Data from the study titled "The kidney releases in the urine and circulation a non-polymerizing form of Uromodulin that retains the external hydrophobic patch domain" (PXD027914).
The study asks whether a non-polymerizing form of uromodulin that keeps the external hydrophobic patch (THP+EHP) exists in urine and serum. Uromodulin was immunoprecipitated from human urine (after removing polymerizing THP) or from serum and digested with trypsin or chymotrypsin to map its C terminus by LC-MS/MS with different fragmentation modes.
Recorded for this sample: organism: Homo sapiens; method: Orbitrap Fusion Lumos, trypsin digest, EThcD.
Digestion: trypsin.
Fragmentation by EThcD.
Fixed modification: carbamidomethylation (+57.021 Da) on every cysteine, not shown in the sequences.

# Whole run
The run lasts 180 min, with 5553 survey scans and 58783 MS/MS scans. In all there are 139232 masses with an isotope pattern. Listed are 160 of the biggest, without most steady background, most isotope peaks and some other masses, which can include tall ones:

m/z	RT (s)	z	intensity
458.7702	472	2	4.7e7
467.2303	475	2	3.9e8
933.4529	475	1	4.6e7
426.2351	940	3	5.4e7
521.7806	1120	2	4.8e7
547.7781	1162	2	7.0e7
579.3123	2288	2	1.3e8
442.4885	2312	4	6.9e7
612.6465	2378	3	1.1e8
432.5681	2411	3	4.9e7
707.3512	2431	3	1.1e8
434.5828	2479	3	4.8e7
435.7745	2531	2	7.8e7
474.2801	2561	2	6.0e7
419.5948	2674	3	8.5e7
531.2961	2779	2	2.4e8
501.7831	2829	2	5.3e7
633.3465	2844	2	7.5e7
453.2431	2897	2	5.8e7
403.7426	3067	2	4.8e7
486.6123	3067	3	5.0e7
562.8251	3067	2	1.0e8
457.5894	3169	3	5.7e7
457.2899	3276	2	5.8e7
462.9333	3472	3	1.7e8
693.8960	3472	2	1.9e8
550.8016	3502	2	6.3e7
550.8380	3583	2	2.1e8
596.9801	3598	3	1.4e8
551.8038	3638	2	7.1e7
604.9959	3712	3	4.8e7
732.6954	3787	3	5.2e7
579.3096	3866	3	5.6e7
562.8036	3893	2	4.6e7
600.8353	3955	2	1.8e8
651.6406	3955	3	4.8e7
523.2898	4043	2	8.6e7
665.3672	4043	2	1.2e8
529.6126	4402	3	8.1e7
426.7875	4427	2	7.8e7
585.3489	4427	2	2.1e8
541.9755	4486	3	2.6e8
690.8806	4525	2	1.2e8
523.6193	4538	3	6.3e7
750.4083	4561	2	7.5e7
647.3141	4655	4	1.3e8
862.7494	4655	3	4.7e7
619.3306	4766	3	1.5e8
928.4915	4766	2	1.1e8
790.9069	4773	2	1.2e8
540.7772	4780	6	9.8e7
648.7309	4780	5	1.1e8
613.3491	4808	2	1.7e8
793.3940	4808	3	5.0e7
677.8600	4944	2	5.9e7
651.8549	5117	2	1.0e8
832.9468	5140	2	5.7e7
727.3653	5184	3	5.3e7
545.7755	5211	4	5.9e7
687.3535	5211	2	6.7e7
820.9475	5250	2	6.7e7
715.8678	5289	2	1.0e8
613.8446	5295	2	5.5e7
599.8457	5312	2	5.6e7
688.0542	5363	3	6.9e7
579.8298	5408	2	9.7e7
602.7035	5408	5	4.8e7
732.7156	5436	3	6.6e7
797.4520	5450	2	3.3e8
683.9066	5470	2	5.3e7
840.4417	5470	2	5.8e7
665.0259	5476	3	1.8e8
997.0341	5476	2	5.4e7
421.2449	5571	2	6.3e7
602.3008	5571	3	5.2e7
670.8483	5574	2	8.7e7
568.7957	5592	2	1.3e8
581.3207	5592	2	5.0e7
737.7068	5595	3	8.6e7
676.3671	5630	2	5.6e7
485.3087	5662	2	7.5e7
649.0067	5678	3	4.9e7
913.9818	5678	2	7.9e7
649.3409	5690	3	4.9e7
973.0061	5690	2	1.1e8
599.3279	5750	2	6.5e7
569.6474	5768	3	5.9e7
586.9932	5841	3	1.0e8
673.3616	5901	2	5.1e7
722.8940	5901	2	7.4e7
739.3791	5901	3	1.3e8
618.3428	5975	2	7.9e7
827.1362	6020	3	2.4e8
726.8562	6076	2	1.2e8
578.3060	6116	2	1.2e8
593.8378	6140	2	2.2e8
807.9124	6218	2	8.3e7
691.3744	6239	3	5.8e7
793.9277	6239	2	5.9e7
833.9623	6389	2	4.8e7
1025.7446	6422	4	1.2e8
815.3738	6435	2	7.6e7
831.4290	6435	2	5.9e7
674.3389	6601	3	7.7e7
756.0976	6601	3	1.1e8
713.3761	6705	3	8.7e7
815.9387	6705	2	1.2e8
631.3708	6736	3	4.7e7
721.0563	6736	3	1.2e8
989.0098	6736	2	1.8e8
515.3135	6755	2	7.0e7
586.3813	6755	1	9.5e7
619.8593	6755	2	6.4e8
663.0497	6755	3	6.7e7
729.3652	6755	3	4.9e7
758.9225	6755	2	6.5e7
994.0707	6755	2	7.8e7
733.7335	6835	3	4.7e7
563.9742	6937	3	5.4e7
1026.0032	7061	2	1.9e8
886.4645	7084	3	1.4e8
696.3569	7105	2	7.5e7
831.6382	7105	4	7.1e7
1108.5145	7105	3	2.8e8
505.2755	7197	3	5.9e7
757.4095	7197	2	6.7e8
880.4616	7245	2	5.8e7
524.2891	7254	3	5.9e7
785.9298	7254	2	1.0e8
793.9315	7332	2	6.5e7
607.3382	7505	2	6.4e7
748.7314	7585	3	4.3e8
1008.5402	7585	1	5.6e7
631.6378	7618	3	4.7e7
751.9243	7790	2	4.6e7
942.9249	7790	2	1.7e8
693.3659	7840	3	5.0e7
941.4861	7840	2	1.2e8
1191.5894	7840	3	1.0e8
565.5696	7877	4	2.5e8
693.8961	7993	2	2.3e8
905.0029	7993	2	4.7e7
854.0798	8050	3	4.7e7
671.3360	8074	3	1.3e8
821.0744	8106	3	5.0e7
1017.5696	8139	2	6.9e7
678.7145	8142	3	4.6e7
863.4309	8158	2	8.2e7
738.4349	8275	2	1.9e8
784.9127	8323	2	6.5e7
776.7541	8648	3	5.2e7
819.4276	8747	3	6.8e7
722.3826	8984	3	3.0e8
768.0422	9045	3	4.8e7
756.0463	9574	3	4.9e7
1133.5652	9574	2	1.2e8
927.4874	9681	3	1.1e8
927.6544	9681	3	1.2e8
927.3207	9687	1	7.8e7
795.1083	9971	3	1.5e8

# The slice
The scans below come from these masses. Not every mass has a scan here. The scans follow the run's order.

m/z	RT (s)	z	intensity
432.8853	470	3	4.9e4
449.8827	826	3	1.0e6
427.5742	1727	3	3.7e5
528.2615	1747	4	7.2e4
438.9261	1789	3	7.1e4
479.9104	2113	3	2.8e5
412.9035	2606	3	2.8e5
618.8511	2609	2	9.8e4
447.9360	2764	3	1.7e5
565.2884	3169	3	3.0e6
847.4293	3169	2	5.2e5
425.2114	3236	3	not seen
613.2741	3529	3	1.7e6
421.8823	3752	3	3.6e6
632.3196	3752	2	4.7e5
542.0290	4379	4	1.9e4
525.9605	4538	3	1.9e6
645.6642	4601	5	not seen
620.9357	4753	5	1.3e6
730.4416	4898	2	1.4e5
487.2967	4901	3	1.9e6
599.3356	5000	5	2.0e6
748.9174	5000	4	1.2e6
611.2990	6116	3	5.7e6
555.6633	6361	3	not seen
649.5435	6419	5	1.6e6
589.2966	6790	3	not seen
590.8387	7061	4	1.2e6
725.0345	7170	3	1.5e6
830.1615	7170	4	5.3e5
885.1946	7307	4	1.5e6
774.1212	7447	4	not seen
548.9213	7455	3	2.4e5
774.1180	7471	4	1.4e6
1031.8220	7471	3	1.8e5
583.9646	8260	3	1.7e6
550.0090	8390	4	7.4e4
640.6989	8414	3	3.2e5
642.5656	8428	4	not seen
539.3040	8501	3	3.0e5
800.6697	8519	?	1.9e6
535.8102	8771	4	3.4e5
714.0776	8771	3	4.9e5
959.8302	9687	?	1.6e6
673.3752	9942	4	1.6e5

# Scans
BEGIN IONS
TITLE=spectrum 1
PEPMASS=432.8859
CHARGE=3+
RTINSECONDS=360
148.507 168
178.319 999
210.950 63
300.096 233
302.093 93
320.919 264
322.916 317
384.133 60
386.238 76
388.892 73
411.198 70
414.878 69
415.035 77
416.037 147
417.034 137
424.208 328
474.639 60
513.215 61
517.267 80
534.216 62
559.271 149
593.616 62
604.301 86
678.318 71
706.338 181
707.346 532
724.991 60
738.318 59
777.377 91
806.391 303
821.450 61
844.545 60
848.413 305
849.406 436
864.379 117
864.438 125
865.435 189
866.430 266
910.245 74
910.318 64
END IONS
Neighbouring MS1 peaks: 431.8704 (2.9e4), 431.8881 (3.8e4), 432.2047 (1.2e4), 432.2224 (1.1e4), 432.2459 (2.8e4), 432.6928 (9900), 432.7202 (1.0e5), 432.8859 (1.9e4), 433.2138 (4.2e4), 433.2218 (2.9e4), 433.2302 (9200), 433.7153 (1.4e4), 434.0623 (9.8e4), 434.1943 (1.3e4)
Interpreted peaks: no ion series assigned
Best match: none found

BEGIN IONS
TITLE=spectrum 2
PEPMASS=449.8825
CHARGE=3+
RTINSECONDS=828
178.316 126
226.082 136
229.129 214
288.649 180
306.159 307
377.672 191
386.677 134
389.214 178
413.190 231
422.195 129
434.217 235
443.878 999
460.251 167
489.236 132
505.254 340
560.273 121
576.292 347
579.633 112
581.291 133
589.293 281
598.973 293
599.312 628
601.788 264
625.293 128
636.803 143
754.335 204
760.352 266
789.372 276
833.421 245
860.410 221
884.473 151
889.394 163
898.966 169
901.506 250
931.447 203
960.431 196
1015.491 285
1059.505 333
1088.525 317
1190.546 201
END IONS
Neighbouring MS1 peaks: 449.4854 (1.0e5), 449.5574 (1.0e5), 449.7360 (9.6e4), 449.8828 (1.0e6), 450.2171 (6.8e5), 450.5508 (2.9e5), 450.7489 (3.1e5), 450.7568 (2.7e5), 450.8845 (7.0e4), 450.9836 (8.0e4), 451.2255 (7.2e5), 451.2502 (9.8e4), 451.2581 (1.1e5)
Interpreted peaks: no ion series assigned
Best match: no confident match

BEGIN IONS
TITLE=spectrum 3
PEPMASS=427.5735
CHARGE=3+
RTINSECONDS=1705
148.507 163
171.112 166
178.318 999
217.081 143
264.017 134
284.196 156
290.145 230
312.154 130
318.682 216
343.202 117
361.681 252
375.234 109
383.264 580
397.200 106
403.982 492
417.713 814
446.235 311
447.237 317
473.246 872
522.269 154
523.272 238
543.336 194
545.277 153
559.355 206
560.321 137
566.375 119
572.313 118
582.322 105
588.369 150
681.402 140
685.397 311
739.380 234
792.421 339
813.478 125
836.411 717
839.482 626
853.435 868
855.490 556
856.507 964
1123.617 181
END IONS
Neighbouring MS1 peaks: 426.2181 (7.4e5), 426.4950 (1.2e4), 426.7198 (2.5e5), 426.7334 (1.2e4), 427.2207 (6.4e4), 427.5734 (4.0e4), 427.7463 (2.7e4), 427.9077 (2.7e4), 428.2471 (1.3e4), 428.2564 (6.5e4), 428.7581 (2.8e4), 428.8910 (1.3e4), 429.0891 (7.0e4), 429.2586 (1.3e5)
Interpreted peaks:
| m/z | ion |
|---|---|
| 559.355 | y5 |
| 543.336 | z5 |
| 582.322 | z11++ |
| 361.681 | b7++ |
| 397.200 | b8++ |
| 739.380 | c7 |
| 1123.617 | c11 |
| 312.154 | c3-H |
Best match: THGGQIQAVLTR
Confidence: 75%
Next best: another sequence or form [25%]
Looks chimeric with: VALVPSGGR, 2+, precursor 428.26. Ions: b2 171.112, b3 284.196, b4 383.264, y5 473.246, y6 572.313, y7 685.397

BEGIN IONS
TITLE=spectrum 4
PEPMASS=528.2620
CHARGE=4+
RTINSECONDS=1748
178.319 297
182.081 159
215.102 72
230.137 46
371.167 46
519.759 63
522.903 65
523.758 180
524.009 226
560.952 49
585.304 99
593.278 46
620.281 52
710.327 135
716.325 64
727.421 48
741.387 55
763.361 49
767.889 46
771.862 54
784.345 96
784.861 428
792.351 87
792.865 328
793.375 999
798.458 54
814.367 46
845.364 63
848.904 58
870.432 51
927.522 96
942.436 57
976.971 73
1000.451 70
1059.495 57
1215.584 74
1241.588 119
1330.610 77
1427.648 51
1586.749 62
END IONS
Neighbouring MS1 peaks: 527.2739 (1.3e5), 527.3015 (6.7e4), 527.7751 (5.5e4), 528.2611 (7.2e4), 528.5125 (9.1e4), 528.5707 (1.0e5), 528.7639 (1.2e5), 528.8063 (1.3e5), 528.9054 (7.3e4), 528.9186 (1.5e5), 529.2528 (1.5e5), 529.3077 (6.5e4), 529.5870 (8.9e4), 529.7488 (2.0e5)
Interpreted peaks:
| m/z | ion |
|---|---|
| 585.304 | z10++ |
| 767.889 | z13++ |
| 942.436 | c8 |
| 976.971 | c17++ |
| 523.758 | parent-H2O++++ |
| 524.009 | parent-NH3++++ |
Best match: EMGIEEVHGEVKPQDKER
Confidence: 60%
Next best: another sequence or form [40%]

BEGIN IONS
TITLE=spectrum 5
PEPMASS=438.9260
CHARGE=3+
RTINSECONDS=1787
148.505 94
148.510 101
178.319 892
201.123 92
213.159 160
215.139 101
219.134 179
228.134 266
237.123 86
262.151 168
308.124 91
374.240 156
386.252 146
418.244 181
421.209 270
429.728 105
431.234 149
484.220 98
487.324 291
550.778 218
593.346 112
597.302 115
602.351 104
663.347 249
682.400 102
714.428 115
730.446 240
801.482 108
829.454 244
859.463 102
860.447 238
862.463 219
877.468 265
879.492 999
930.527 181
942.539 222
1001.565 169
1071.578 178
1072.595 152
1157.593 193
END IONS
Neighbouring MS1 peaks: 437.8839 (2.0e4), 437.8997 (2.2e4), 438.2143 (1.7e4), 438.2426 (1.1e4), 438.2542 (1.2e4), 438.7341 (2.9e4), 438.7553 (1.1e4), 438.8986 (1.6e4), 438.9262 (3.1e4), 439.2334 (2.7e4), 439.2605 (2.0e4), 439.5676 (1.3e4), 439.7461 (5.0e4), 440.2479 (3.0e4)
Interpreted peaks:
| m/z | ion |
|---|---|
| 602.351 | y6 |
| 730.446 | y7 |
| 386.252 | z4 |
| 714.428 | z7 |
| 829.454 | z8 |
| 942.539 | z9 |
| 1071.578 | z10 |
| 374.240 | c3 |
| 487.324 | c4 |
| 801.482 | c7 |
| 930.527 | c8 |
| 1001.565 | c9 |
| 1072.595 | c10 |
| 593.346 | c11++ |
Best match: KVELDKAEAALK
Confidence: 99%

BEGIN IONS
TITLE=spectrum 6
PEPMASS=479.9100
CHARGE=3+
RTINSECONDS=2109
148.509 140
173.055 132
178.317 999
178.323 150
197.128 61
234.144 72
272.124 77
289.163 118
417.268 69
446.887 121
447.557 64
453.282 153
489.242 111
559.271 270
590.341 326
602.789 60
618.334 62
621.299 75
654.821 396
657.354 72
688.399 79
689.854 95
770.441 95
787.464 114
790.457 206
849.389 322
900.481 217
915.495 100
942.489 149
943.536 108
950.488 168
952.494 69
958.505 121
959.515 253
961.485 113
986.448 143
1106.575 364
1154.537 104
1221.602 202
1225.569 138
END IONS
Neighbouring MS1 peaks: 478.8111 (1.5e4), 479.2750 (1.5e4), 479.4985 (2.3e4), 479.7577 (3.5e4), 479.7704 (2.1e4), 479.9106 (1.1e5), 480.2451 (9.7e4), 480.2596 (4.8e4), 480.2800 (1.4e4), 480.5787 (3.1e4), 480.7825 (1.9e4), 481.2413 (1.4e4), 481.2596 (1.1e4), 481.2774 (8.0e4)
Interpreted peaks:
| m/z | ion |
|---|---|
| 234.144 | y2 |
| 621.299 | y12++ |
| 446.887 | y13+++ |
| 489.242 | z5 |
| 849.389 | z8 |
| 986.448 | z9 |
| 1154.537 | z11 |
| 1225.569 | z12 |
| 197.128 | b2 |
| 602.789 | b12++ |
| 453.282 | c5 |
| 590.341 | c6 |
| 790.457 | c8 |
| 950.488 | c9 |
| 1106.575 | c11 |
| 1221.602 | c12 |
| 654.821 | c13++ |
| 173.055 | internal-GD |
| 272.124 | internal-VGD |
Best match: VPAAPHLSCVGDSK
Confidence: 99%

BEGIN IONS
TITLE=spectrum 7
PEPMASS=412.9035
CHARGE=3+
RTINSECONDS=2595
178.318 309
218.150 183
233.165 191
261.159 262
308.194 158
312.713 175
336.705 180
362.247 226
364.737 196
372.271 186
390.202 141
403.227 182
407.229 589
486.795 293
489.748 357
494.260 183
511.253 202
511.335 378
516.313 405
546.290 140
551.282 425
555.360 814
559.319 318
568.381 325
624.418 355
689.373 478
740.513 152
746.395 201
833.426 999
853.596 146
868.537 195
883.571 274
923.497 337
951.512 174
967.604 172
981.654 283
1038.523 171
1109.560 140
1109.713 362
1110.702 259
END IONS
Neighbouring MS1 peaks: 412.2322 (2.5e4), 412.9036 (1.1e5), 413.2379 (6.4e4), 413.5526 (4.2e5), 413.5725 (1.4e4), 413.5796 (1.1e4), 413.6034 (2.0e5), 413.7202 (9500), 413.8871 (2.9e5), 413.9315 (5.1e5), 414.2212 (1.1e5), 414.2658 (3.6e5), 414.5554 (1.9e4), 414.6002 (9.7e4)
Interpreted peaks:
| m/z | ion |
|---|---|
| 486.795 | y9++ |
| 308.194 | z6++ |
| 951.512 | c9 |
| 407.229 | parent-NH3+++ |
Best match: YTLIDTAGVRK
Confidence: 90%
Looks chimeric with: RVVGVLVIQQK, 3+, precursor 413.60. Ions: y3 403.227, b5 511.335, y4 516.313, b6 624.418

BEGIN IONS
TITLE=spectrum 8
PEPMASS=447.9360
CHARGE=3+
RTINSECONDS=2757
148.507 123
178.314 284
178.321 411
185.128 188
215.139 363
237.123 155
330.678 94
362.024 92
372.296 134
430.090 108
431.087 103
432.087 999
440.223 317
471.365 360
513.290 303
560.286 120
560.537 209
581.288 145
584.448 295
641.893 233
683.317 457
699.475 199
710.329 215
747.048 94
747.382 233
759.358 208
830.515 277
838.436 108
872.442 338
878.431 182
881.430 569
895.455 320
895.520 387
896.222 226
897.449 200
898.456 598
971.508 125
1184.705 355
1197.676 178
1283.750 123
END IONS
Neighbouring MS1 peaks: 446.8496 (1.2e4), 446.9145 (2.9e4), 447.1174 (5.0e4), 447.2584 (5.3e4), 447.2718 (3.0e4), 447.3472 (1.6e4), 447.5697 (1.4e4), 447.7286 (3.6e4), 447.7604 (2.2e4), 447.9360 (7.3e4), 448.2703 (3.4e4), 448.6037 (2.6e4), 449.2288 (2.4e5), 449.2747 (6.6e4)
Interpreted peaks:
| m/z | ion |
|---|---|
| 330.678 | y5++ |
| 513.290 | z4 |
| 759.358 | z6 |
| 872.442 | z7 |
| 971.508 | z8 |
| 1197.676 | z10 |
| 372.296 | c3 |
| 471.365 | c4 |
| 584.448 | c5 |
| 699.475 | c6 |
| 830.515 | c7 |
| 1184.705 | c10 |
Best match: KLIVLDMKPER
Confidence: 99%

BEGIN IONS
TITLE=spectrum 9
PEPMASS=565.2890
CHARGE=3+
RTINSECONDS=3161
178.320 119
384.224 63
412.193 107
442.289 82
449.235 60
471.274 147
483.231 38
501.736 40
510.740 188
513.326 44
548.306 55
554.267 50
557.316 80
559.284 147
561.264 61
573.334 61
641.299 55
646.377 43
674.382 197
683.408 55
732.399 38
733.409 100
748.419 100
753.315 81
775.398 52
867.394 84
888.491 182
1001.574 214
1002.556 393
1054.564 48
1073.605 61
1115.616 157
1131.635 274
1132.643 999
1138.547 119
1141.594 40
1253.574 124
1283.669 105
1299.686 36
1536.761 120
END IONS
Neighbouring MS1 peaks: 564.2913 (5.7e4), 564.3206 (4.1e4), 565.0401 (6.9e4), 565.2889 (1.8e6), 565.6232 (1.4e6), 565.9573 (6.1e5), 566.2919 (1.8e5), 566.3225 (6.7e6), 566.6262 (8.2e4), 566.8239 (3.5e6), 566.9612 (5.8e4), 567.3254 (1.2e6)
Interpreted peaks:
| m/z | ion |
|---|---|
| 573.334 | y5 |
| 674.382 | y6 |
| 471.274 | y9++ |
| 1299.686 | y13 |
| 442.289 | z4 |
| 557.316 | z5 |
| 1054.564 | z10 |
| 1141.594 | z11 |
| 1283.669 | z13 |
| 753.315 | b8 |
| 510.740 | b11++ |
| 561.264 | b12++ |
| 412.193 | c4 |
| 483.231 | c5 |
| 554.267 | c6 |
| 641.299 | c7 |
| 867.394 | c9 |
| 1138.547 | c12 |
| 1253.574 | c13 |
| 1536.761 | c16 |
| 501.736 | b11-H2O++ |
| 559.284 | parent-H2O+++ |
Best match: EAGHAASEPGITDALVR
Confidence: 99%

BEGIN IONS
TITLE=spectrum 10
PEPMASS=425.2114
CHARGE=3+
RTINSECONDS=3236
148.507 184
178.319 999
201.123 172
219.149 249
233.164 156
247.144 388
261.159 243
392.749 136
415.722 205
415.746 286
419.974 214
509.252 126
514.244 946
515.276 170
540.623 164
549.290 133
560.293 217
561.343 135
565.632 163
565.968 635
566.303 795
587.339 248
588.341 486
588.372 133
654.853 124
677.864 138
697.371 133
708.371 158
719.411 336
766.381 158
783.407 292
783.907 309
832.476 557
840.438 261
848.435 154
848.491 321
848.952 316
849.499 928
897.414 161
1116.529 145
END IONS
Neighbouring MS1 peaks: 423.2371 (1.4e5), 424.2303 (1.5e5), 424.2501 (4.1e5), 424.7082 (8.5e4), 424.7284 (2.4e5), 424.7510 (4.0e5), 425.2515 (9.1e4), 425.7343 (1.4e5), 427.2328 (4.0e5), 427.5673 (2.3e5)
Interpreted peaks:
| m/z | ion |
|---|---|
| 514.244 | y9++ |
| 766.381 | z6 |
| 897.414 | z7 |
| 247.144 | b2 |
| 509.252 | c5 |
| 848.435 | c8 |
| 1116.529 | c10 |
| 219.149 | a2 |
Best match: FVGGMIPEHMR
Confidence: 75%
Next best: another sequence or form [25%]

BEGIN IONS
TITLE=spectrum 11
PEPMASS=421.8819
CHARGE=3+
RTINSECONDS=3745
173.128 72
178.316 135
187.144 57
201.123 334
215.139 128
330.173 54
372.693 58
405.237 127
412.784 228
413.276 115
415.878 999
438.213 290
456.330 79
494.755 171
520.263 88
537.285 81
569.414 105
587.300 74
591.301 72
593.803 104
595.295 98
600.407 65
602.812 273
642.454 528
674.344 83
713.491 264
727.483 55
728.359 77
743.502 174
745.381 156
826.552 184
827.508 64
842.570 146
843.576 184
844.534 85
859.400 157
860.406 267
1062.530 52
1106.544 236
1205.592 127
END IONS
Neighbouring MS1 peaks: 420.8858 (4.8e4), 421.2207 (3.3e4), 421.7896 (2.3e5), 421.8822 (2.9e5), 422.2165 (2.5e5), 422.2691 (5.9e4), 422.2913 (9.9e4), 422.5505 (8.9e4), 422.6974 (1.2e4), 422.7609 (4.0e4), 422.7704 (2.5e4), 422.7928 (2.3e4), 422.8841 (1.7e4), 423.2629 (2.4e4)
Interpreted peaks:
| m/z | ion |
|---|---|
| 372.693 | y6++ |
| 438.213 | y7++ |
| 494.755 | y8++ |
| 330.173 | y8+++ |
| 405.237 | z3 |
| 591.301 | z5 |
| 859.400 | z7 |
| 520.263 | b4 |
| 728.359 | b6 |
| 537.285 | c4 |
| 674.344 | c5 |
| 745.381 | c6 |
| 860.406 | c7 |
| 1106.544 | c9 |
| 415.878 | parent-H2O+++ |
Best match: QFIMHADFVR
Confidence: 99%

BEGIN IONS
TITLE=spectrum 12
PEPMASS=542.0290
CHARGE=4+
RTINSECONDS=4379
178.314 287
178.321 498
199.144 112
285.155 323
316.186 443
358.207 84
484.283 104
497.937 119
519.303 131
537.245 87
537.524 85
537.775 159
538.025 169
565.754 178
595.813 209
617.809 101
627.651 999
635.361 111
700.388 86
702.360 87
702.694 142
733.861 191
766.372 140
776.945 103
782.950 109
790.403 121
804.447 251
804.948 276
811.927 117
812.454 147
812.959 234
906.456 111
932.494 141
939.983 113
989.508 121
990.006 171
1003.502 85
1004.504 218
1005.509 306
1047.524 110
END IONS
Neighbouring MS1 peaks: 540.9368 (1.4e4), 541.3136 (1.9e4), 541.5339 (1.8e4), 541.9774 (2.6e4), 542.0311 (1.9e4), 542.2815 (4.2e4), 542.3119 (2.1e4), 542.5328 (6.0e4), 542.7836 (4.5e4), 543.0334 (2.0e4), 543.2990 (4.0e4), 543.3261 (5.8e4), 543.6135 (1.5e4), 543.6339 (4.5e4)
Interpreted peaks:
| m/z | ion |
|---|---|
| 627.651 | y16+++ |
| 700.388 | z5 |
| 617.809 | z10++ |
| 766.372 | z13++ |
| 989.508 | z17++ |
| 285.155 | b3 |
| 635.361 | c6 |
| 932.494 | c9 |
| 1047.524 | c10 |
| 733.861 | c14++ |
| 790.403 | c15++ |
| 939.983 | c17++ |
| 1004.504 | c18++ |
| 537.524 | parent-H2O++++ |
| 537.775 | parent-NH3++++ |
| 538.025 | parent-NH3++++ iso1 |
| 990.006 | z17++ iso1 |
Best match: NGIPVHAPEDANHPLWIER
Confidence: 99%

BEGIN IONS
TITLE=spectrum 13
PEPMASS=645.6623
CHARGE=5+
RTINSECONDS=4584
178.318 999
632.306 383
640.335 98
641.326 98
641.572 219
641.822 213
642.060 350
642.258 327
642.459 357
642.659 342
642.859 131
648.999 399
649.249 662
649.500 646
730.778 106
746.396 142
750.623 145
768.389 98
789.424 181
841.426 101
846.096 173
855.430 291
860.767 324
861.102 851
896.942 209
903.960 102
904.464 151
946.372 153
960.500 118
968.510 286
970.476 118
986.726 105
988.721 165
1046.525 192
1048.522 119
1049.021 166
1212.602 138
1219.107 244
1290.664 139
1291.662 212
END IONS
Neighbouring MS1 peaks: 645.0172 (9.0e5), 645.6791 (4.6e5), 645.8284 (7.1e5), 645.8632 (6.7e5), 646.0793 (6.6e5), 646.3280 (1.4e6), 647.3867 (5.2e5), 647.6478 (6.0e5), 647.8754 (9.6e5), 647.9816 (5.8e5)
Interpreted peaks:
| m/z | ion |
|---|---|
| 632.306 | y5 |
| 750.623 | c21+++ |
| 988.721 | c27+++ |
| 642.060 | parent-H2O^5 |
| 642.258 | parent-NH3^5 |
| 642.459 | parent-NH3^5 iso1 |
| 642.659 | parent-NH3^5 iso2 |
| 642.859 | parent-NH3^5 iso3 |
Best match: GGHMMGGGHMMGWDQMGSHYSQMTPEQMK
Confidence: 60%
Next best: another sequence or form [40%]

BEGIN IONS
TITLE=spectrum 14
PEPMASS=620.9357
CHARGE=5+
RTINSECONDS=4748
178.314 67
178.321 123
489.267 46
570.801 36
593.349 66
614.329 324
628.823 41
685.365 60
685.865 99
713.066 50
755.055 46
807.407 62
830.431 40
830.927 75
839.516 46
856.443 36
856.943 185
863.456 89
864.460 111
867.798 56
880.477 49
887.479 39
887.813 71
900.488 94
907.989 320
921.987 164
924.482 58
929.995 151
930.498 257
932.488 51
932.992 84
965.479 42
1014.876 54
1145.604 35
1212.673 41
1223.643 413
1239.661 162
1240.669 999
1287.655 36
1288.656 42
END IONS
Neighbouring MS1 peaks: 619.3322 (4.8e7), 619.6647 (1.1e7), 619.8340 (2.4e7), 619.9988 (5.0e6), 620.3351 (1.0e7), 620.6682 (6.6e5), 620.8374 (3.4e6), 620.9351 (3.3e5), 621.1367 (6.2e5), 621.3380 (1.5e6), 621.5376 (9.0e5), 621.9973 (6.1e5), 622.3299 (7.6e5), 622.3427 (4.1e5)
Interpreted peaks:
| m/z | ion |
|---|---|
| 830.431 | y22+++ |
| 965.479 | z9 |
| 755.055 | z20+++ |
| 867.798 | z23+++ |
| 839.516 | c7 |
| 593.349 | c15+++ |
| 713.066 | c18+++ |
| 887.479 | c23+++ |
| 887.813 | c23+++ iso1 |
Best match: LLCPKPIEVRPVTEKDPFNPQPSDPVK
Confidence: 60%
Next best: another sequence or form [40%]

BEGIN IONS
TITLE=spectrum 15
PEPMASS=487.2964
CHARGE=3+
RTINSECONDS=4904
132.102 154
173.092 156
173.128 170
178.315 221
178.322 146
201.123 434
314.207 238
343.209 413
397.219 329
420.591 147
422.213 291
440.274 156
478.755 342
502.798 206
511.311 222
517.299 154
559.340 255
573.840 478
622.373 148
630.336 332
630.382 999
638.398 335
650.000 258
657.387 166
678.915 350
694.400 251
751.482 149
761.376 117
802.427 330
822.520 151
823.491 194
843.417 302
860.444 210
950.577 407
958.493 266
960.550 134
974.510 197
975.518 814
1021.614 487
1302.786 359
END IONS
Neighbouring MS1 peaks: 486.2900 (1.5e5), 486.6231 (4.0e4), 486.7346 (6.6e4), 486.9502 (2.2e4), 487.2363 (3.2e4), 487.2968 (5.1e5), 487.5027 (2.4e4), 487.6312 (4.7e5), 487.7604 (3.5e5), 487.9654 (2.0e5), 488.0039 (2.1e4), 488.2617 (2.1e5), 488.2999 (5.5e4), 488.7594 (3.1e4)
Interpreted peaks:
| m/z | ion |
|---|---|
| 343.209 | y3 |
| 517.299 | y10++ |
| 573.840 | y11++ |
| 630.382 | y12++ |
| 420.591 | y12+++ |
| 440.274 | z4 |
| 511.311 | z5 |
| 823.491 | z8 |
| 960.550 | z9 |
| 622.373 | z12++ |
| 678.915 | z13++ |
| 201.123 | b2 |
| 314.207 | b3 |
| 502.798 | b10++ |
| 559.340 | b11++ |
| 638.398 | c6 |
| 751.482 | c7 |
| 822.520 | c8 |
| 950.577 | c9 |
| 1021.614 | c10 |
| 1302.786 | c13 |
| 173.128 | a2 |
Best match: SLIIGHLAQALPAR
Confidence: 99%

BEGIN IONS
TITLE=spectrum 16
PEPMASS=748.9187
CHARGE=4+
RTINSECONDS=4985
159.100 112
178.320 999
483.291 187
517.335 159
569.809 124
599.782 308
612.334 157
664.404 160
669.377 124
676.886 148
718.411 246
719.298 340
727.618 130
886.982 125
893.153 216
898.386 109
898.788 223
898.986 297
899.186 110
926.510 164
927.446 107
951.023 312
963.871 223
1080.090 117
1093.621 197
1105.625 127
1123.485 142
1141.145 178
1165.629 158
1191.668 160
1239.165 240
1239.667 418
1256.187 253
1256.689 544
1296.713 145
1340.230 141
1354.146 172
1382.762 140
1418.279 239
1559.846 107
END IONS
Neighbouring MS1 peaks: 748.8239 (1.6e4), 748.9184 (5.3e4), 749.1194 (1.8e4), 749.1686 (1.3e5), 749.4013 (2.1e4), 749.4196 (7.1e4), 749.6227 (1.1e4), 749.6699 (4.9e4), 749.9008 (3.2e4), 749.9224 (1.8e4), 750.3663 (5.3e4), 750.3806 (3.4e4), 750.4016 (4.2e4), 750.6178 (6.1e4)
Interpreted peaks:
| m/z | ion |
|---|---|
| 676.886 | y12++ |
| 159.100 | z1 |
| 483.291 | z4 |
| 612.334 | z5 |
| 569.809 | z10++ |
| 951.023 | z18++ |
| 1165.629 | z22++ |
| 1239.165 | z23++ |
| 893.153 | z25+++ |
| 963.871 | z27+++ |
| 718.411 | b7 |
| 517.335 | c5 |
| 664.404 | c6 |
| 1093.621 | c10 |
| 1105.625 | c21++ |
| 1141.145 | c22++ |
| 1191.668 | c23++ |
| 1256.187 | c24++ |
| 1382.762 | c26++ |
| 1418.279 | c27++ |
| 1239.667 | z23++ iso1 |
| 1256.689 | c24++ iso1 |
Best match: SLVSLFATKEEPAAPVVVEKPATERPAR
Confidence: 99%

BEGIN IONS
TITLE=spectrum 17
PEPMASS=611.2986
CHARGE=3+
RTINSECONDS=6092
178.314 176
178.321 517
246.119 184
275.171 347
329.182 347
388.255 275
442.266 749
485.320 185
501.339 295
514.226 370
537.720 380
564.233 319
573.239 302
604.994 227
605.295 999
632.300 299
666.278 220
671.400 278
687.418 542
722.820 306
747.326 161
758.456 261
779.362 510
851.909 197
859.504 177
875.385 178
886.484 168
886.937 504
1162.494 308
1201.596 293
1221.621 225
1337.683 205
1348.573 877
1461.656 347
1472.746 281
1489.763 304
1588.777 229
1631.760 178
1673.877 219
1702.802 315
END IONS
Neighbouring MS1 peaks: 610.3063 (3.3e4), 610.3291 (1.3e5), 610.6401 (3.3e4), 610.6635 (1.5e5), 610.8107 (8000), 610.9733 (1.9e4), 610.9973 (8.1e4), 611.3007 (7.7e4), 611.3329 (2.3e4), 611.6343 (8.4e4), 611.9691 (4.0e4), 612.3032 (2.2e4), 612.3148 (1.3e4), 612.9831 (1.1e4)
Interpreted peaks:
| m/z | ion |
|---|---|
| 275.171 | y3 |
| 388.255 | y4 |
| 501.339 | y5 |
| 687.418 | y6 |
| 758.456 | y7 |
| 859.504 | y8 |
| 485.320 | z5 |
| 671.400 | z6 |
| 1201.596 | z11 |
| 1472.746 | z14 |
| 514.226 | b5 |
| 246.119 | c2 |
| 632.300 | c6 |
| 747.326 | c7 |
| 875.385 | c8 |
| 1162.494 | c11 |
| 1348.573 | c12 |
| 1461.656 | c13 |
| 1631.760 | c15 |
| 1702.802 | c16 |
| 1588.777 | z15+H |
| 605.295 | parent-H2O+++ |
Best match: NNDAVTDQDTAWLLGAK
Confidence: 50%
Next best: NNDAVTDQDTAWLIGAK [50%]
Leucine and isoleucine cannot be told apart here.

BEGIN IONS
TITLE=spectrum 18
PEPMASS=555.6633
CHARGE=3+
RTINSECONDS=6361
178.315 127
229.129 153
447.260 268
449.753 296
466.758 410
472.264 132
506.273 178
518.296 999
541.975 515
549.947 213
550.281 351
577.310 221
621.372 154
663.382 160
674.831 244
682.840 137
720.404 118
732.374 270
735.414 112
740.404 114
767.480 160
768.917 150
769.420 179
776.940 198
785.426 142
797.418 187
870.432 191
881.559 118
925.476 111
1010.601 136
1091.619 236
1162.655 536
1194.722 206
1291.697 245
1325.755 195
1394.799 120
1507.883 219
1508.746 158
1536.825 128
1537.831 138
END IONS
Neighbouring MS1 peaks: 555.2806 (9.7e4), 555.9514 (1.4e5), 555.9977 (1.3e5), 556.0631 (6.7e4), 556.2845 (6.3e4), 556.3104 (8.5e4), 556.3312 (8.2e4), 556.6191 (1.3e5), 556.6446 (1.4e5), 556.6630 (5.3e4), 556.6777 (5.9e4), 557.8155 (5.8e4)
Interpreted peaks:
| m/z | ion |
|---|---|
| 449.753 | y8++ |
| 472.264 | z4 |
| 785.426 | z7 |
| 767.480 | b7 |
| 881.559 | c8 |
| 1010.601 | c9 |
| 1194.722 | c11 |
| 1394.799 | c13 |
| 1507.883 | c14 |
Best match: LFKPPLAPELAAELR
Confidence: 90%

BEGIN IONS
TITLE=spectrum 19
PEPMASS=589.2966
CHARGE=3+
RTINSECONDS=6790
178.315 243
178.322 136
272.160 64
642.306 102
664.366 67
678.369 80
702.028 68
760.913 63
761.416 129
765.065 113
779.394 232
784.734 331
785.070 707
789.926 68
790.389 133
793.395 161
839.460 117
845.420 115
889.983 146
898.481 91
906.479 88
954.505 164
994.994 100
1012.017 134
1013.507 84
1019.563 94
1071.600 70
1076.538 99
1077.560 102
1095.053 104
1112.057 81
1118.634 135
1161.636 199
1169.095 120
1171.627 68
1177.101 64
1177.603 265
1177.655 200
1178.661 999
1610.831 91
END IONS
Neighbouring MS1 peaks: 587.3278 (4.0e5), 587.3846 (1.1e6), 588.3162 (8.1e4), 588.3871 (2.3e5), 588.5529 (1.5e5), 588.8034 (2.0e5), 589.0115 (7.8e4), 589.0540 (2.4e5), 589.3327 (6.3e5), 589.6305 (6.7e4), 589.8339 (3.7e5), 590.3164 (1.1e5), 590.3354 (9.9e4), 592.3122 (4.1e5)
Interpreted peaks:
| m/z | ion |
|---|---|
| 790.389 | y13++ |
| 898.481 | c8 |
| 1013.507 | c9 |
Best match: SVGPFVFFDHM(+15.99)LPTR
Confidence: 60%
Next best: another sequence or form [40%]

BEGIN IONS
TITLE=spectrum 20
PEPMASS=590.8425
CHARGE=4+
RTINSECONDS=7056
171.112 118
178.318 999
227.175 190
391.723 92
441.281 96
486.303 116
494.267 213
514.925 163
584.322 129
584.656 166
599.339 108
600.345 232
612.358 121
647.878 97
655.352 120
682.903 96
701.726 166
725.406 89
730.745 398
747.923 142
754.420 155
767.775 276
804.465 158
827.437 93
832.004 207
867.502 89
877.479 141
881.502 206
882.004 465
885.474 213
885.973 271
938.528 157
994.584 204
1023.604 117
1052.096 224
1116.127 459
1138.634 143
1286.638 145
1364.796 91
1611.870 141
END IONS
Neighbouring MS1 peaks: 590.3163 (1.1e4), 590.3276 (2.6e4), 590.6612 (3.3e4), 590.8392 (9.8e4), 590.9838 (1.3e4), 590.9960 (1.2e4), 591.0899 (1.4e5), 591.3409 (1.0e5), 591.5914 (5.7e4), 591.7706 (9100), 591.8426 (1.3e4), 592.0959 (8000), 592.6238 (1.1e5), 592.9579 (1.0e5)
Interpreted peaks:
| m/z | ion |
|---|---|
| 730.745 | y20+++ |
| 827.437 | z7 |
| 612.358 | z11++ |
| 747.923 | z13++ |
| 804.465 | z14++ |
| 881.502 | z16++ |
| 938.528 | z17++ |
| 725.406 | z20+++ |
| 171.112 | b2 |
| 486.303 | c5 |
| 754.420 | c8 |
| 867.502 | c9 |
| 1023.604 | c10 |
| 1138.634 | c11 |
| 1364.796 | c13 |
| 682.903 | c13++ |
| 832.004 | c16++ |
| 994.584 | c19++ |
| 1052.096 | c20++ |
| 1116.127 | c21++ |
| 599.339 | c6-H |
| 227.175 | internal-LL |
Best match: AVANINGPIRDLLLGKDPLDQK
Confidence: 90%

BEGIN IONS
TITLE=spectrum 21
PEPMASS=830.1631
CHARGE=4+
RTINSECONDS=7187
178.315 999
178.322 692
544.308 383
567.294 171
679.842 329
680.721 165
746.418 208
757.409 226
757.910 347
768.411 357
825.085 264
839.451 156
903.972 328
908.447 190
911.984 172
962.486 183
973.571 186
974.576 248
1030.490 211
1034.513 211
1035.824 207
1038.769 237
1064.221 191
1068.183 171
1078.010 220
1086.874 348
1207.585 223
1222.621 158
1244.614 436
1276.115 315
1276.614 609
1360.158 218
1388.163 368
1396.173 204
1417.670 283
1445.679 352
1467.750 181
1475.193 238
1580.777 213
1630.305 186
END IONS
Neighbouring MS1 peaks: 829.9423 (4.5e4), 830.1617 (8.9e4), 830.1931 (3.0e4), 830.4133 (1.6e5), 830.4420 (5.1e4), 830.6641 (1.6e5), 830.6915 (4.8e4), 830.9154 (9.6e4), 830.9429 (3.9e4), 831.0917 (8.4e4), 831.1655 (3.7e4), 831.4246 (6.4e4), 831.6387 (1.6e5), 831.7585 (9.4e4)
Interpreted peaks:
| m/z | ion |
|---|---|
| 911.984 | y16++ |
| 1396.173 | y25++ |
| 1035.824 | y29+++ |
| 768.411 | z7 |
| 746.418 | z13++ |
| 839.451 | z15++ |
| 903.972 | z16++ |
| 1388.163 | z25++ |
| 1445.679 | z26++ |
| 1030.490 | z29+++ |
| 1068.183 | z30+++ |
| 544.308 | c6 |
| 908.447 | c9 |
| 1207.585 | c23++ |
| 1276.115 | c24++ |
| 1360.158 | c26++ |
| 1417.670 | c27++ |
| 1580.777 | c30++ |
| 1276.614 | c24++ iso1 |
Best match: VIAAGDSYNDTSMLGEADRGILFHAPDNVIR
Confidence: 90%

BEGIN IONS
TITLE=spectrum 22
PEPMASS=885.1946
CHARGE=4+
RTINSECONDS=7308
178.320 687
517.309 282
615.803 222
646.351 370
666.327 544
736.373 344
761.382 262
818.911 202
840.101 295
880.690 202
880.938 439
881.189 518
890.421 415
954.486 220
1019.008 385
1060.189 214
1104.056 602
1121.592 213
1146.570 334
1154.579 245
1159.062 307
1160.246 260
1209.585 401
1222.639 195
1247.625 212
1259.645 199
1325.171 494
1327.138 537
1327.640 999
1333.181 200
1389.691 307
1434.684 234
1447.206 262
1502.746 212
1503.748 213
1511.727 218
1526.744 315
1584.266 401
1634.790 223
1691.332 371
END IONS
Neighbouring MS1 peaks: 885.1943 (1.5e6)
Interpreted peaks:
| m/z | ion |
|---|---|
| 1104.056 | y21++ |
| 736.373 | y21+++ |
| 1154.579 | y22++ |
| 1121.592 | z10 |
| 1222.639 | z11 |
| 818.911 | z15++ |
| 954.486 | z18++ |
| 1019.008 | z19++ |
| 1146.570 | z22++ |
| 1447.206 | z27++ |
| 1511.727 | z28++ |
| 1060.189 | z29+++ |
| 615.803 | b10++ |
| 666.327 | b11++ |
| 517.309 | c4 |
| 646.351 | c5 |
| 1247.625 | c10 |
| 1502.746 | c13 |
| 1159.062 | c21++ |
| 1209.585 | c22++ |
| 1434.684 | c26++ |
| 1526.744 | c28++ |
| 880.690 | parent-H2O++++ |
| 880.938 | parent-NH3++++ |
| 881.189 | parent-NH3++++ iso1 |
| 1503.748 | c13 iso1 |
Best match: ELTREEEFPVTPGEATVDLADTQGQHLANTLR
Confidence: 90%

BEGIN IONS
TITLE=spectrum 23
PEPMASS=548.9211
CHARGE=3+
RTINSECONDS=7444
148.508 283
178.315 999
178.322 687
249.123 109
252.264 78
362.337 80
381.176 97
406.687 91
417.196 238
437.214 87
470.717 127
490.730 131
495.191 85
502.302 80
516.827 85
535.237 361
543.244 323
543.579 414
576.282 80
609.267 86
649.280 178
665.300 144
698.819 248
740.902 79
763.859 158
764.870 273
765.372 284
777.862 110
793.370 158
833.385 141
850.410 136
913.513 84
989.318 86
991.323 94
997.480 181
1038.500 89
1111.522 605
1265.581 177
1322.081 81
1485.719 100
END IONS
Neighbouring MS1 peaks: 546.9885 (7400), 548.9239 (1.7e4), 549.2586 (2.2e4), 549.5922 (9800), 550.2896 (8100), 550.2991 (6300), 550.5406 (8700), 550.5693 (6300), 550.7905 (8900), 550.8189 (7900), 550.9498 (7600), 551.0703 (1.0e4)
Interpreted peaks:
| m/z | ion |
|---|---|
| 437.214 | y3 |
| 665.300 | y5 |
| 406.687 | y6++ |
| 470.717 | y7++ |
| 698.819 | y11++ |
| 535.237 | z4 |
| 649.280 | z5 |
| 1265.581 | z10 |
| 249.123 | b2 |
| 495.191 | b4 |
| 833.385 | b7 |
| 381.176 | c3 |
| 609.267 | c5 |
| 850.410 | c7 |
| 997.480 | c8 |
| 1111.522 | c9 |
| 764.870 | c12++ |
| 1038.500 | z8+H |
| 543.244 | parent-NH3+++ |
| 543.579 | parent-NH3+++ iso1 |
| 765.372 | c12++ iso1 |
Best match: TFDMPLQFNNFRD
Confidence: 99%

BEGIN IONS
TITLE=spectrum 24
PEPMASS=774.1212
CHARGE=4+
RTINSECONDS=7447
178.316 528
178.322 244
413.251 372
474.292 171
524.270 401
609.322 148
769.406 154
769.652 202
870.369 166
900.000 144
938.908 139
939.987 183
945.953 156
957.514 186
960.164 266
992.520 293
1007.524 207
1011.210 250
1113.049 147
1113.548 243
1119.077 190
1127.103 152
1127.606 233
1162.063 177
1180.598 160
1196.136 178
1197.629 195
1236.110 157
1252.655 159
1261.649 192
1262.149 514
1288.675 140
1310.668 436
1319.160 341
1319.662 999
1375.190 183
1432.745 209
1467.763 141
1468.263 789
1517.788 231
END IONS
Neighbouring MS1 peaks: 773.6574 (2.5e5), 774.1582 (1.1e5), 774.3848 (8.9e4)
Interpreted peaks:
| m/z | ion |
|---|---|
| 524.270 | y11++ |
| 609.322 | y13++ |
| 1113.049 | z21++ |
| 938.908 | b17++ |
| 870.369 | c9 |
| 1113.548 | z21++ iso1 |
Best match: ADADNHGATDFTWDLFVVAGNPGVHAGNPK
Confidence: 60%
Next best: another sequence or form [40%]

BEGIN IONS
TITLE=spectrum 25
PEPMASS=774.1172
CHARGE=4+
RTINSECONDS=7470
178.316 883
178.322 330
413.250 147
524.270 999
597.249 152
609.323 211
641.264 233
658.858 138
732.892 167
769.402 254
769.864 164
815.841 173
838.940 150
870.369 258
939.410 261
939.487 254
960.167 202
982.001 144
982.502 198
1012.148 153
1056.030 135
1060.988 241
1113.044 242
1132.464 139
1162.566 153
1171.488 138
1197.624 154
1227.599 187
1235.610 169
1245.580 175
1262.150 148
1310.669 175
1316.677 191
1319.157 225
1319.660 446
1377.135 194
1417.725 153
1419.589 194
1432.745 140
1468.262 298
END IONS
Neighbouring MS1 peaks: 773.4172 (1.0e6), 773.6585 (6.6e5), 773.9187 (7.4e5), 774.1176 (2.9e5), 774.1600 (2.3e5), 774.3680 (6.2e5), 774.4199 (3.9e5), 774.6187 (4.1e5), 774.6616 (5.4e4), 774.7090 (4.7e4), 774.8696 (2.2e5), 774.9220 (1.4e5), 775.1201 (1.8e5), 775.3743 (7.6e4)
Interpreted peaks:
| m/z | ion |
|---|---|
| 524.270 | y11++ |
| 609.323 | y13++ |
| 658.858 | y14++ |
| 939.487 | y18++ |
| 1235.610 | y24++ |
| 982.001 | z19++ |
| 1113.044 | z21++ |
| 1227.599 | z24++ |
| 815.841 | b15++ |
| 641.264 | c6 |
| 870.369 | c9 |
| 1132.464 | c11 |
| 1419.589 | c13 |
| 1060.988 | c20++ |
| 1377.135 | c27++ |
| 1162.566 | y22-H2O++ |
| 769.864 | parent-NH3++++ |
| 982.502 | z19++ iso1 |
Best match: ADADNHGATDFTWDLFVVAGNPGVHAGNPK
Confidence: 90%

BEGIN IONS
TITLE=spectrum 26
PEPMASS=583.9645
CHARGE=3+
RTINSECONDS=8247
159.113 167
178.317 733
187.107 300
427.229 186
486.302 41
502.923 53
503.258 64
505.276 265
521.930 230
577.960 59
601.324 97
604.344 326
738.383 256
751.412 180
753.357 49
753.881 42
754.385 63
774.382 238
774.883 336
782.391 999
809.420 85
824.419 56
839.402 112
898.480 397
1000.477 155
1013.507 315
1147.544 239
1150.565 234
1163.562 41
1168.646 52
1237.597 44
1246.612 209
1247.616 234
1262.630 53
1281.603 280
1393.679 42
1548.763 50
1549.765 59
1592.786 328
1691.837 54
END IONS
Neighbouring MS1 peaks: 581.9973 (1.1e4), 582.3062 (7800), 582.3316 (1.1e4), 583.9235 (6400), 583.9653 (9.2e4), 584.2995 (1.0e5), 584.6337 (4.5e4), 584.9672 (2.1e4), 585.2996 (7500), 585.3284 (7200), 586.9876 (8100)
Interpreted peaks:
| m/z | ion |
|---|---|
| 486.302 | y4 |
| 1163.562 | y9 |
| 1262.630 | y10 |
| 753.881 | y12++ |
| 502.923 | y12+++ |
| 782.391 | y13++ |
| 521.930 | y13+++ |
| 601.324 | z5 |
| 738.383 | z6 |
| 1000.477 | z8 |
| 1147.544 | z9 |
| 1246.612 | z10 |
| 1393.679 | z11 |
| 774.382 | z13++ |
| 187.107 | b2 |
| 505.276 | c5 |
| 604.344 | c6 |
| 751.412 | c7 |
| 898.480 | c8 |
| 1013.507 | c9 |
| 1150.565 | c10 |
| 1281.603 | c11 |
| 1592.786 | c14 |
| 1247.616 | z10+H |
| 1548.763 | z13+H |
| 159.113 | a2 |
| 577.960 | parent-H2O+++ |
| 753.357 | internal-PFVFFD |
| 503.258 | y12+++ iso1 |
| 754.385 | y12++ iso1 |
| 774.883 | z13++ iso1 |
| 1549.765 | z13+H iso1 |
Best match: SVGPFVFFDHMLPTR
Confidence: 99%

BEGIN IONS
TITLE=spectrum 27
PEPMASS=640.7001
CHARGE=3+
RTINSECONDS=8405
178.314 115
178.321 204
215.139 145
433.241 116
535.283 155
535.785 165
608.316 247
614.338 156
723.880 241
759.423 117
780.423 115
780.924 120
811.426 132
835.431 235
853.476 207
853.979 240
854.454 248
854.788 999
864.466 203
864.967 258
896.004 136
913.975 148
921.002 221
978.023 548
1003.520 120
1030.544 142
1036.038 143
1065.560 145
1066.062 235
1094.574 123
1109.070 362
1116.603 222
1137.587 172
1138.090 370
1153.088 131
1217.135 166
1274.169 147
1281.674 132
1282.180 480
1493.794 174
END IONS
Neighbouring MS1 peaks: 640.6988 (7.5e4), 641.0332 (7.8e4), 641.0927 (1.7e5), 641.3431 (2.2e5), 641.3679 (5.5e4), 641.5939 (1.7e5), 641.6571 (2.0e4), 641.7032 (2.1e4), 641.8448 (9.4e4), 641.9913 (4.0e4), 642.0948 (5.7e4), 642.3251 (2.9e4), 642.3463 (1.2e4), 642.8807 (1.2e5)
Interpreted peaks: no ion series assigned
Best match: no reliable match

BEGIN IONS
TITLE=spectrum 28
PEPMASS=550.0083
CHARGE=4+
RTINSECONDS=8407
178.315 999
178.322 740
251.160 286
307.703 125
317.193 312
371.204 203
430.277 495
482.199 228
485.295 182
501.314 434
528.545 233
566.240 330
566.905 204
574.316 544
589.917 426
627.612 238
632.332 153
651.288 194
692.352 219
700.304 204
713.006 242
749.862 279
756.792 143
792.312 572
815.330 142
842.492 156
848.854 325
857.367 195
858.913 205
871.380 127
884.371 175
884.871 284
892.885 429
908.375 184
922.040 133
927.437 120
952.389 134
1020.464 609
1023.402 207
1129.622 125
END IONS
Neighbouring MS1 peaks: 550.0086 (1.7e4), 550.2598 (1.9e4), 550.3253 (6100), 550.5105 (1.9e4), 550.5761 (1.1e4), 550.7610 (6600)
Interpreted peaks:
| m/z | ion |
|---|---|
| 317.193 | y3 |
| 430.277 | y4 |
| 501.314 | y5 |
| 251.160 | y5++ |
| 307.703 | y6++ |
| 574.316 | y10++ |
| 485.295 | z5 |
| 692.352 | z12++ |
| 749.862 | z13++ |
| 858.913 | z15++ |
| 927.437 | z16++ |
| 756.792 | b12++ |
| 792.312 | b13++ |
| 528.545 | b13+++ |
| 848.854 | b14++ |
| 566.240 | b14+++ |
| 884.371 | b15++ |
| 589.917 | b15+++ |
| 627.612 | b16+++ |
| 651.288 | b17+++ |
| 482.199 | c4 |
| 700.304 | c6 |
| 815.330 | c7 |
| 952.389 | c8 |
| 857.367 | c14++ |
| 892.885 | c15++ |
| 1020.464 | c18++ |
| 1129.622 | y10-H2O |
| 884.871 | b15++ iso1 |
Best match: DPDHAFDHDWFEAIALAAR
Confidence: 99%

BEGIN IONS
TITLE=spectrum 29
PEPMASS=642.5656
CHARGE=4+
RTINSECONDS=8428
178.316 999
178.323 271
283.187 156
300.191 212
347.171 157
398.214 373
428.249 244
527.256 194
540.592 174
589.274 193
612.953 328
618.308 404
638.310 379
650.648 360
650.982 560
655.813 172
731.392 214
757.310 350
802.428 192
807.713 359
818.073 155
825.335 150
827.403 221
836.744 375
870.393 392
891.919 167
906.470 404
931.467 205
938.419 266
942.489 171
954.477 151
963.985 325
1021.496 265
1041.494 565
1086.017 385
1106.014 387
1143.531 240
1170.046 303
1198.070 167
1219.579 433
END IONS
Interpreted peaks:
| m/z | ion |
|---|---|
| 618.308 | y5 |
| 731.392 | y6 |
| 802.428 | y7 |
| 931.467 | y8 |
| 906.470 | z16++ |
| 963.985 | z17++ |
| 1021.496 | z18++ |
| 1086.017 | z19++ |
| 1143.531 | z20++ |
| 589.274 | b15+++ |
| 612.953 | b16+++ |
| 650.648 | b17+++ |
| 807.713 | b21+++ |
| 283.187 | c2 |
| 398.214 | c3 |
| 527.256 | c4 |
| 757.310 | c6 |
| 870.393 | c7 |
| 655.813 | c11++ |
| 827.403 | c14++ |
| 891.919 | c15++ |
| 1041.494 | c18++ |
| 1106.014 | c19++ |
| 1170.046 | c20++ |
| 1219.579 | c21++ |
| 638.310 | parent-NH3++++ |
| 650.982 | b17+++ iso1 |
Best match: HKDEDDLTPLEETLEALDEQVK
Confidence: 99%

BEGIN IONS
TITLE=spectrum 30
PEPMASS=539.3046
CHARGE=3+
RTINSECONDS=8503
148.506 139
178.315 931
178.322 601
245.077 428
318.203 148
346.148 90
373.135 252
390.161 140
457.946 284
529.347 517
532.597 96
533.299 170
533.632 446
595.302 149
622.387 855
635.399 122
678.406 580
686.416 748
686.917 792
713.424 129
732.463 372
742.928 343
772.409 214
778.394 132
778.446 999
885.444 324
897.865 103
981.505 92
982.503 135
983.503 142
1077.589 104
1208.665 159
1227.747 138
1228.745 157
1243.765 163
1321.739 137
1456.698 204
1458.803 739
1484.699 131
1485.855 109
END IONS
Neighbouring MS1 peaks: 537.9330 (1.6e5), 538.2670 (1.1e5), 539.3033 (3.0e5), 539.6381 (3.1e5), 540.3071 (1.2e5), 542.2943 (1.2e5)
Interpreted peaks:
| m/z | ion |
|---|---|
| 635.399 | y5 |
| 318.203 | y5++ |
| 529.347 | y9++ |
| 1243.765 | y10 |
| 622.387 | y10++ |
| 686.416 | y11++ |
| 457.946 | y11+++ |
| 732.463 | z6 |
| 1227.747 | z10 |
| 678.406 | z11++ |
| 742.928 | z12++ |
| 245.077 | b2 |
| 373.135 | b3 |
| 981.505 | b8 |
| 390.161 | c3 |
| 885.444 | c7 |
| 1208.665 | c10 |
| 1321.739 | c11 |
| 1458.803 | c12 |
| 1485.855 | z12+H |
| 533.299 | parent-H2O+++ |
| 533.632 | parent-NH3+++ |
| 686.917 | y11++ iso1 |
| 1228.745 | z10 iso1 |
Best match: DEQWPLVIPLLHR
Confidence: 99%

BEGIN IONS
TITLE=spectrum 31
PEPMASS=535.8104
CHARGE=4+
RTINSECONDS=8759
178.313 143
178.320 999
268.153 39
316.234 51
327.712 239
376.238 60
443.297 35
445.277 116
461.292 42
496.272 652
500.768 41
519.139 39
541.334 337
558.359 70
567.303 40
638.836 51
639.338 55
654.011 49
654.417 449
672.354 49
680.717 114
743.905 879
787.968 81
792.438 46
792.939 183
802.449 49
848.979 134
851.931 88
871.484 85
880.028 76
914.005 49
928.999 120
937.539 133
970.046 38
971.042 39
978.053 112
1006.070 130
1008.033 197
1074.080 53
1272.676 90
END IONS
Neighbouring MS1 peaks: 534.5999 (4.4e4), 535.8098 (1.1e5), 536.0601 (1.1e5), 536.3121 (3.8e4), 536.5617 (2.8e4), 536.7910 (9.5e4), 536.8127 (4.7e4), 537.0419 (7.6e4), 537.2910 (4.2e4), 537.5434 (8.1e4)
Interpreted peaks:
| m/z | ion |
|---|---|
| 638.836 | y11++ |
| 743.905 | y13++ |
| 496.272 | y13+++ |
| 978.053 | y17++ |
| 268.153 | z2 |
| 567.303 | z5 |
| 792.438 | z14++ |
| 848.979 | z15++ |
| 970.046 | z17++ |
| 541.334 | b5 |
| 654.417 | b6 |
| 327.712 | b6++ |
| 376.238 | b7++ |
| 461.292 | b9++ |
| 316.234 | c3 |
| 445.277 | c4 |
| 558.359 | c5 |
| 787.968 | c14++ |
| 880.028 | c16++ |
| 937.539 | c17++ |
| 1006.070 | c18++ |
| 639.338 | y11++ iso1 |
Best match: KGIELIPLGQVVYFIADHK
Confidence: 99%

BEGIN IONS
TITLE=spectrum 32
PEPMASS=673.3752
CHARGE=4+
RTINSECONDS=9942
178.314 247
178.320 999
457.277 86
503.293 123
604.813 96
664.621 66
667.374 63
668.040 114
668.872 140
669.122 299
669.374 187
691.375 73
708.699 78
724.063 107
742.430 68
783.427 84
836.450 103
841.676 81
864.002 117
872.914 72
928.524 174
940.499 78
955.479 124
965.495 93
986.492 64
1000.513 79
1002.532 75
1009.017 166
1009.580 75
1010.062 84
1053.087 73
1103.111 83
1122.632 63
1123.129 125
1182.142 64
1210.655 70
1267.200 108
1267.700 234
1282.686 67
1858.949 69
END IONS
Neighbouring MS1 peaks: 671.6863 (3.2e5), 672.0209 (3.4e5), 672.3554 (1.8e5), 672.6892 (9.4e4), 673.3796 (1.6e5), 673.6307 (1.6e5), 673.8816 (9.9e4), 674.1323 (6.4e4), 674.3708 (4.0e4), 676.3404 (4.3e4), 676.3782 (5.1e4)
Interpreted peaks:
| m/z | ion |
|---|---|
| 503.293 | y5 |
| 691.375 | y7 |
| 864.002 | z18++ |
| 928.524 | z19++ |
| 1010.062 | z20++ |
| 1122.632 | z22++ |
| 604.813 | b10++ |
| 836.450 | c7 |
| 965.495 | c8 |
| 1103.111 | c21++ |
| 1182.142 | c23++ |
| 1210.655 | c24++ |
| 1267.200 | c25++ |
| 668.872 | parent-H2O++++ |
| 669.122 | parent-NH3++++ |
| 669.374 | parent-NH3++++ iso1 |
| 1123.129 | z22++ iso1 |
| 1267.700 | c25++ iso1 |
Best match: TESLKPYEFIPVALVAAAVSTGTGIR
Confidence: 90%

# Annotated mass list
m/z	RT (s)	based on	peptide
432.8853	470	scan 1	no label
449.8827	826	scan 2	no label
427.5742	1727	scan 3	THGGQIQAVLTR (uncertain)
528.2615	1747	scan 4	EMGIEEVHGEVKPQDKER (uncertain)
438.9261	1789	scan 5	KVELDKAEAALK
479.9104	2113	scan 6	VPAAPHLSCVGDSK
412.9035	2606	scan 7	YTLIDTAGVRK
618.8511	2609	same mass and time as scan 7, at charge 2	YTLIDTAGVRK
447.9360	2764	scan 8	KLIVLDMKPER
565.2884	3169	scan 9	EAGHAASEPGITDALVR
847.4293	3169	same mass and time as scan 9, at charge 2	EAGHAASEPGITDALVR
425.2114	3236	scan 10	FVGGMIPEHMR (uncertain)
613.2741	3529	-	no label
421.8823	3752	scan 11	QFIMHADFVR
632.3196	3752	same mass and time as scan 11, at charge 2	QFIMHADFVR
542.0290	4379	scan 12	NGIPVHAPEDANHPLWIER
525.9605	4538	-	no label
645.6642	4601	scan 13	GGHMMGGGHMMGWDQMGSHYSQMTPEQMK (uncertain)
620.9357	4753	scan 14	LLCPKPIEVRPVTEKDPFNPQPSDPVK (uncertain)
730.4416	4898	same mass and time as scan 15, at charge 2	SLIIGHLAQALPAR
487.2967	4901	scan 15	SLIIGHLAQALPAR
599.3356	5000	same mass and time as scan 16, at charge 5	SLVSLFATKEEPAAPVVVEKPATERPAR
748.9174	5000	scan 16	SLVSLFATKEEPAAPVVVEKPATERPAR
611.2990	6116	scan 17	NNDAVTDQDTAWLLGAK (I or L uncertain)
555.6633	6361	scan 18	LFKPPLAPELAAELR
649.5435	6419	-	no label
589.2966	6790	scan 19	SVGPFVFFDHM(+15.99)LPTR (uncertain)
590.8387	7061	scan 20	AVANINGPIRDLLLGKDPLDQK
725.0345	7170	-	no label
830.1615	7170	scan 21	VIAAGDSYNDTSMLGEADRGILFHAPDNVIR
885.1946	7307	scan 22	ELTREEEFPVTPGEATVDLADTQGQHLANTLR
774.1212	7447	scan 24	ADADNHGATDFTWDLFVVAGNPGVHAGNPK (uncertain)
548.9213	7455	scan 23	TFDMPLQFNNFRD
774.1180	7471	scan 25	ADADNHGATDFTWDLFVVAGNPGVHAGNPK
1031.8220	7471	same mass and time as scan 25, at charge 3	ADADNHGATDFTWDLFVVAGNPGVHAGNPK
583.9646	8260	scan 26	SVGPFVFFDHMLPTR
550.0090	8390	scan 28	DPDHAFDHDWFEAIALAAR
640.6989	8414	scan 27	no label
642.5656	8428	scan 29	HKDEDDLTPLEETLEALDEQVK
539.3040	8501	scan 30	DEQWPLVIPLLHR
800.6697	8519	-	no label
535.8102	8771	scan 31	KGIELIPLGQVVYFIADHK
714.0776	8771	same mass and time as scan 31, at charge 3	KGIELIPLGQVVYFIADHK
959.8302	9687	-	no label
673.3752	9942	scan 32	TESLKPYEFIPVALVAAAVSTGTGIR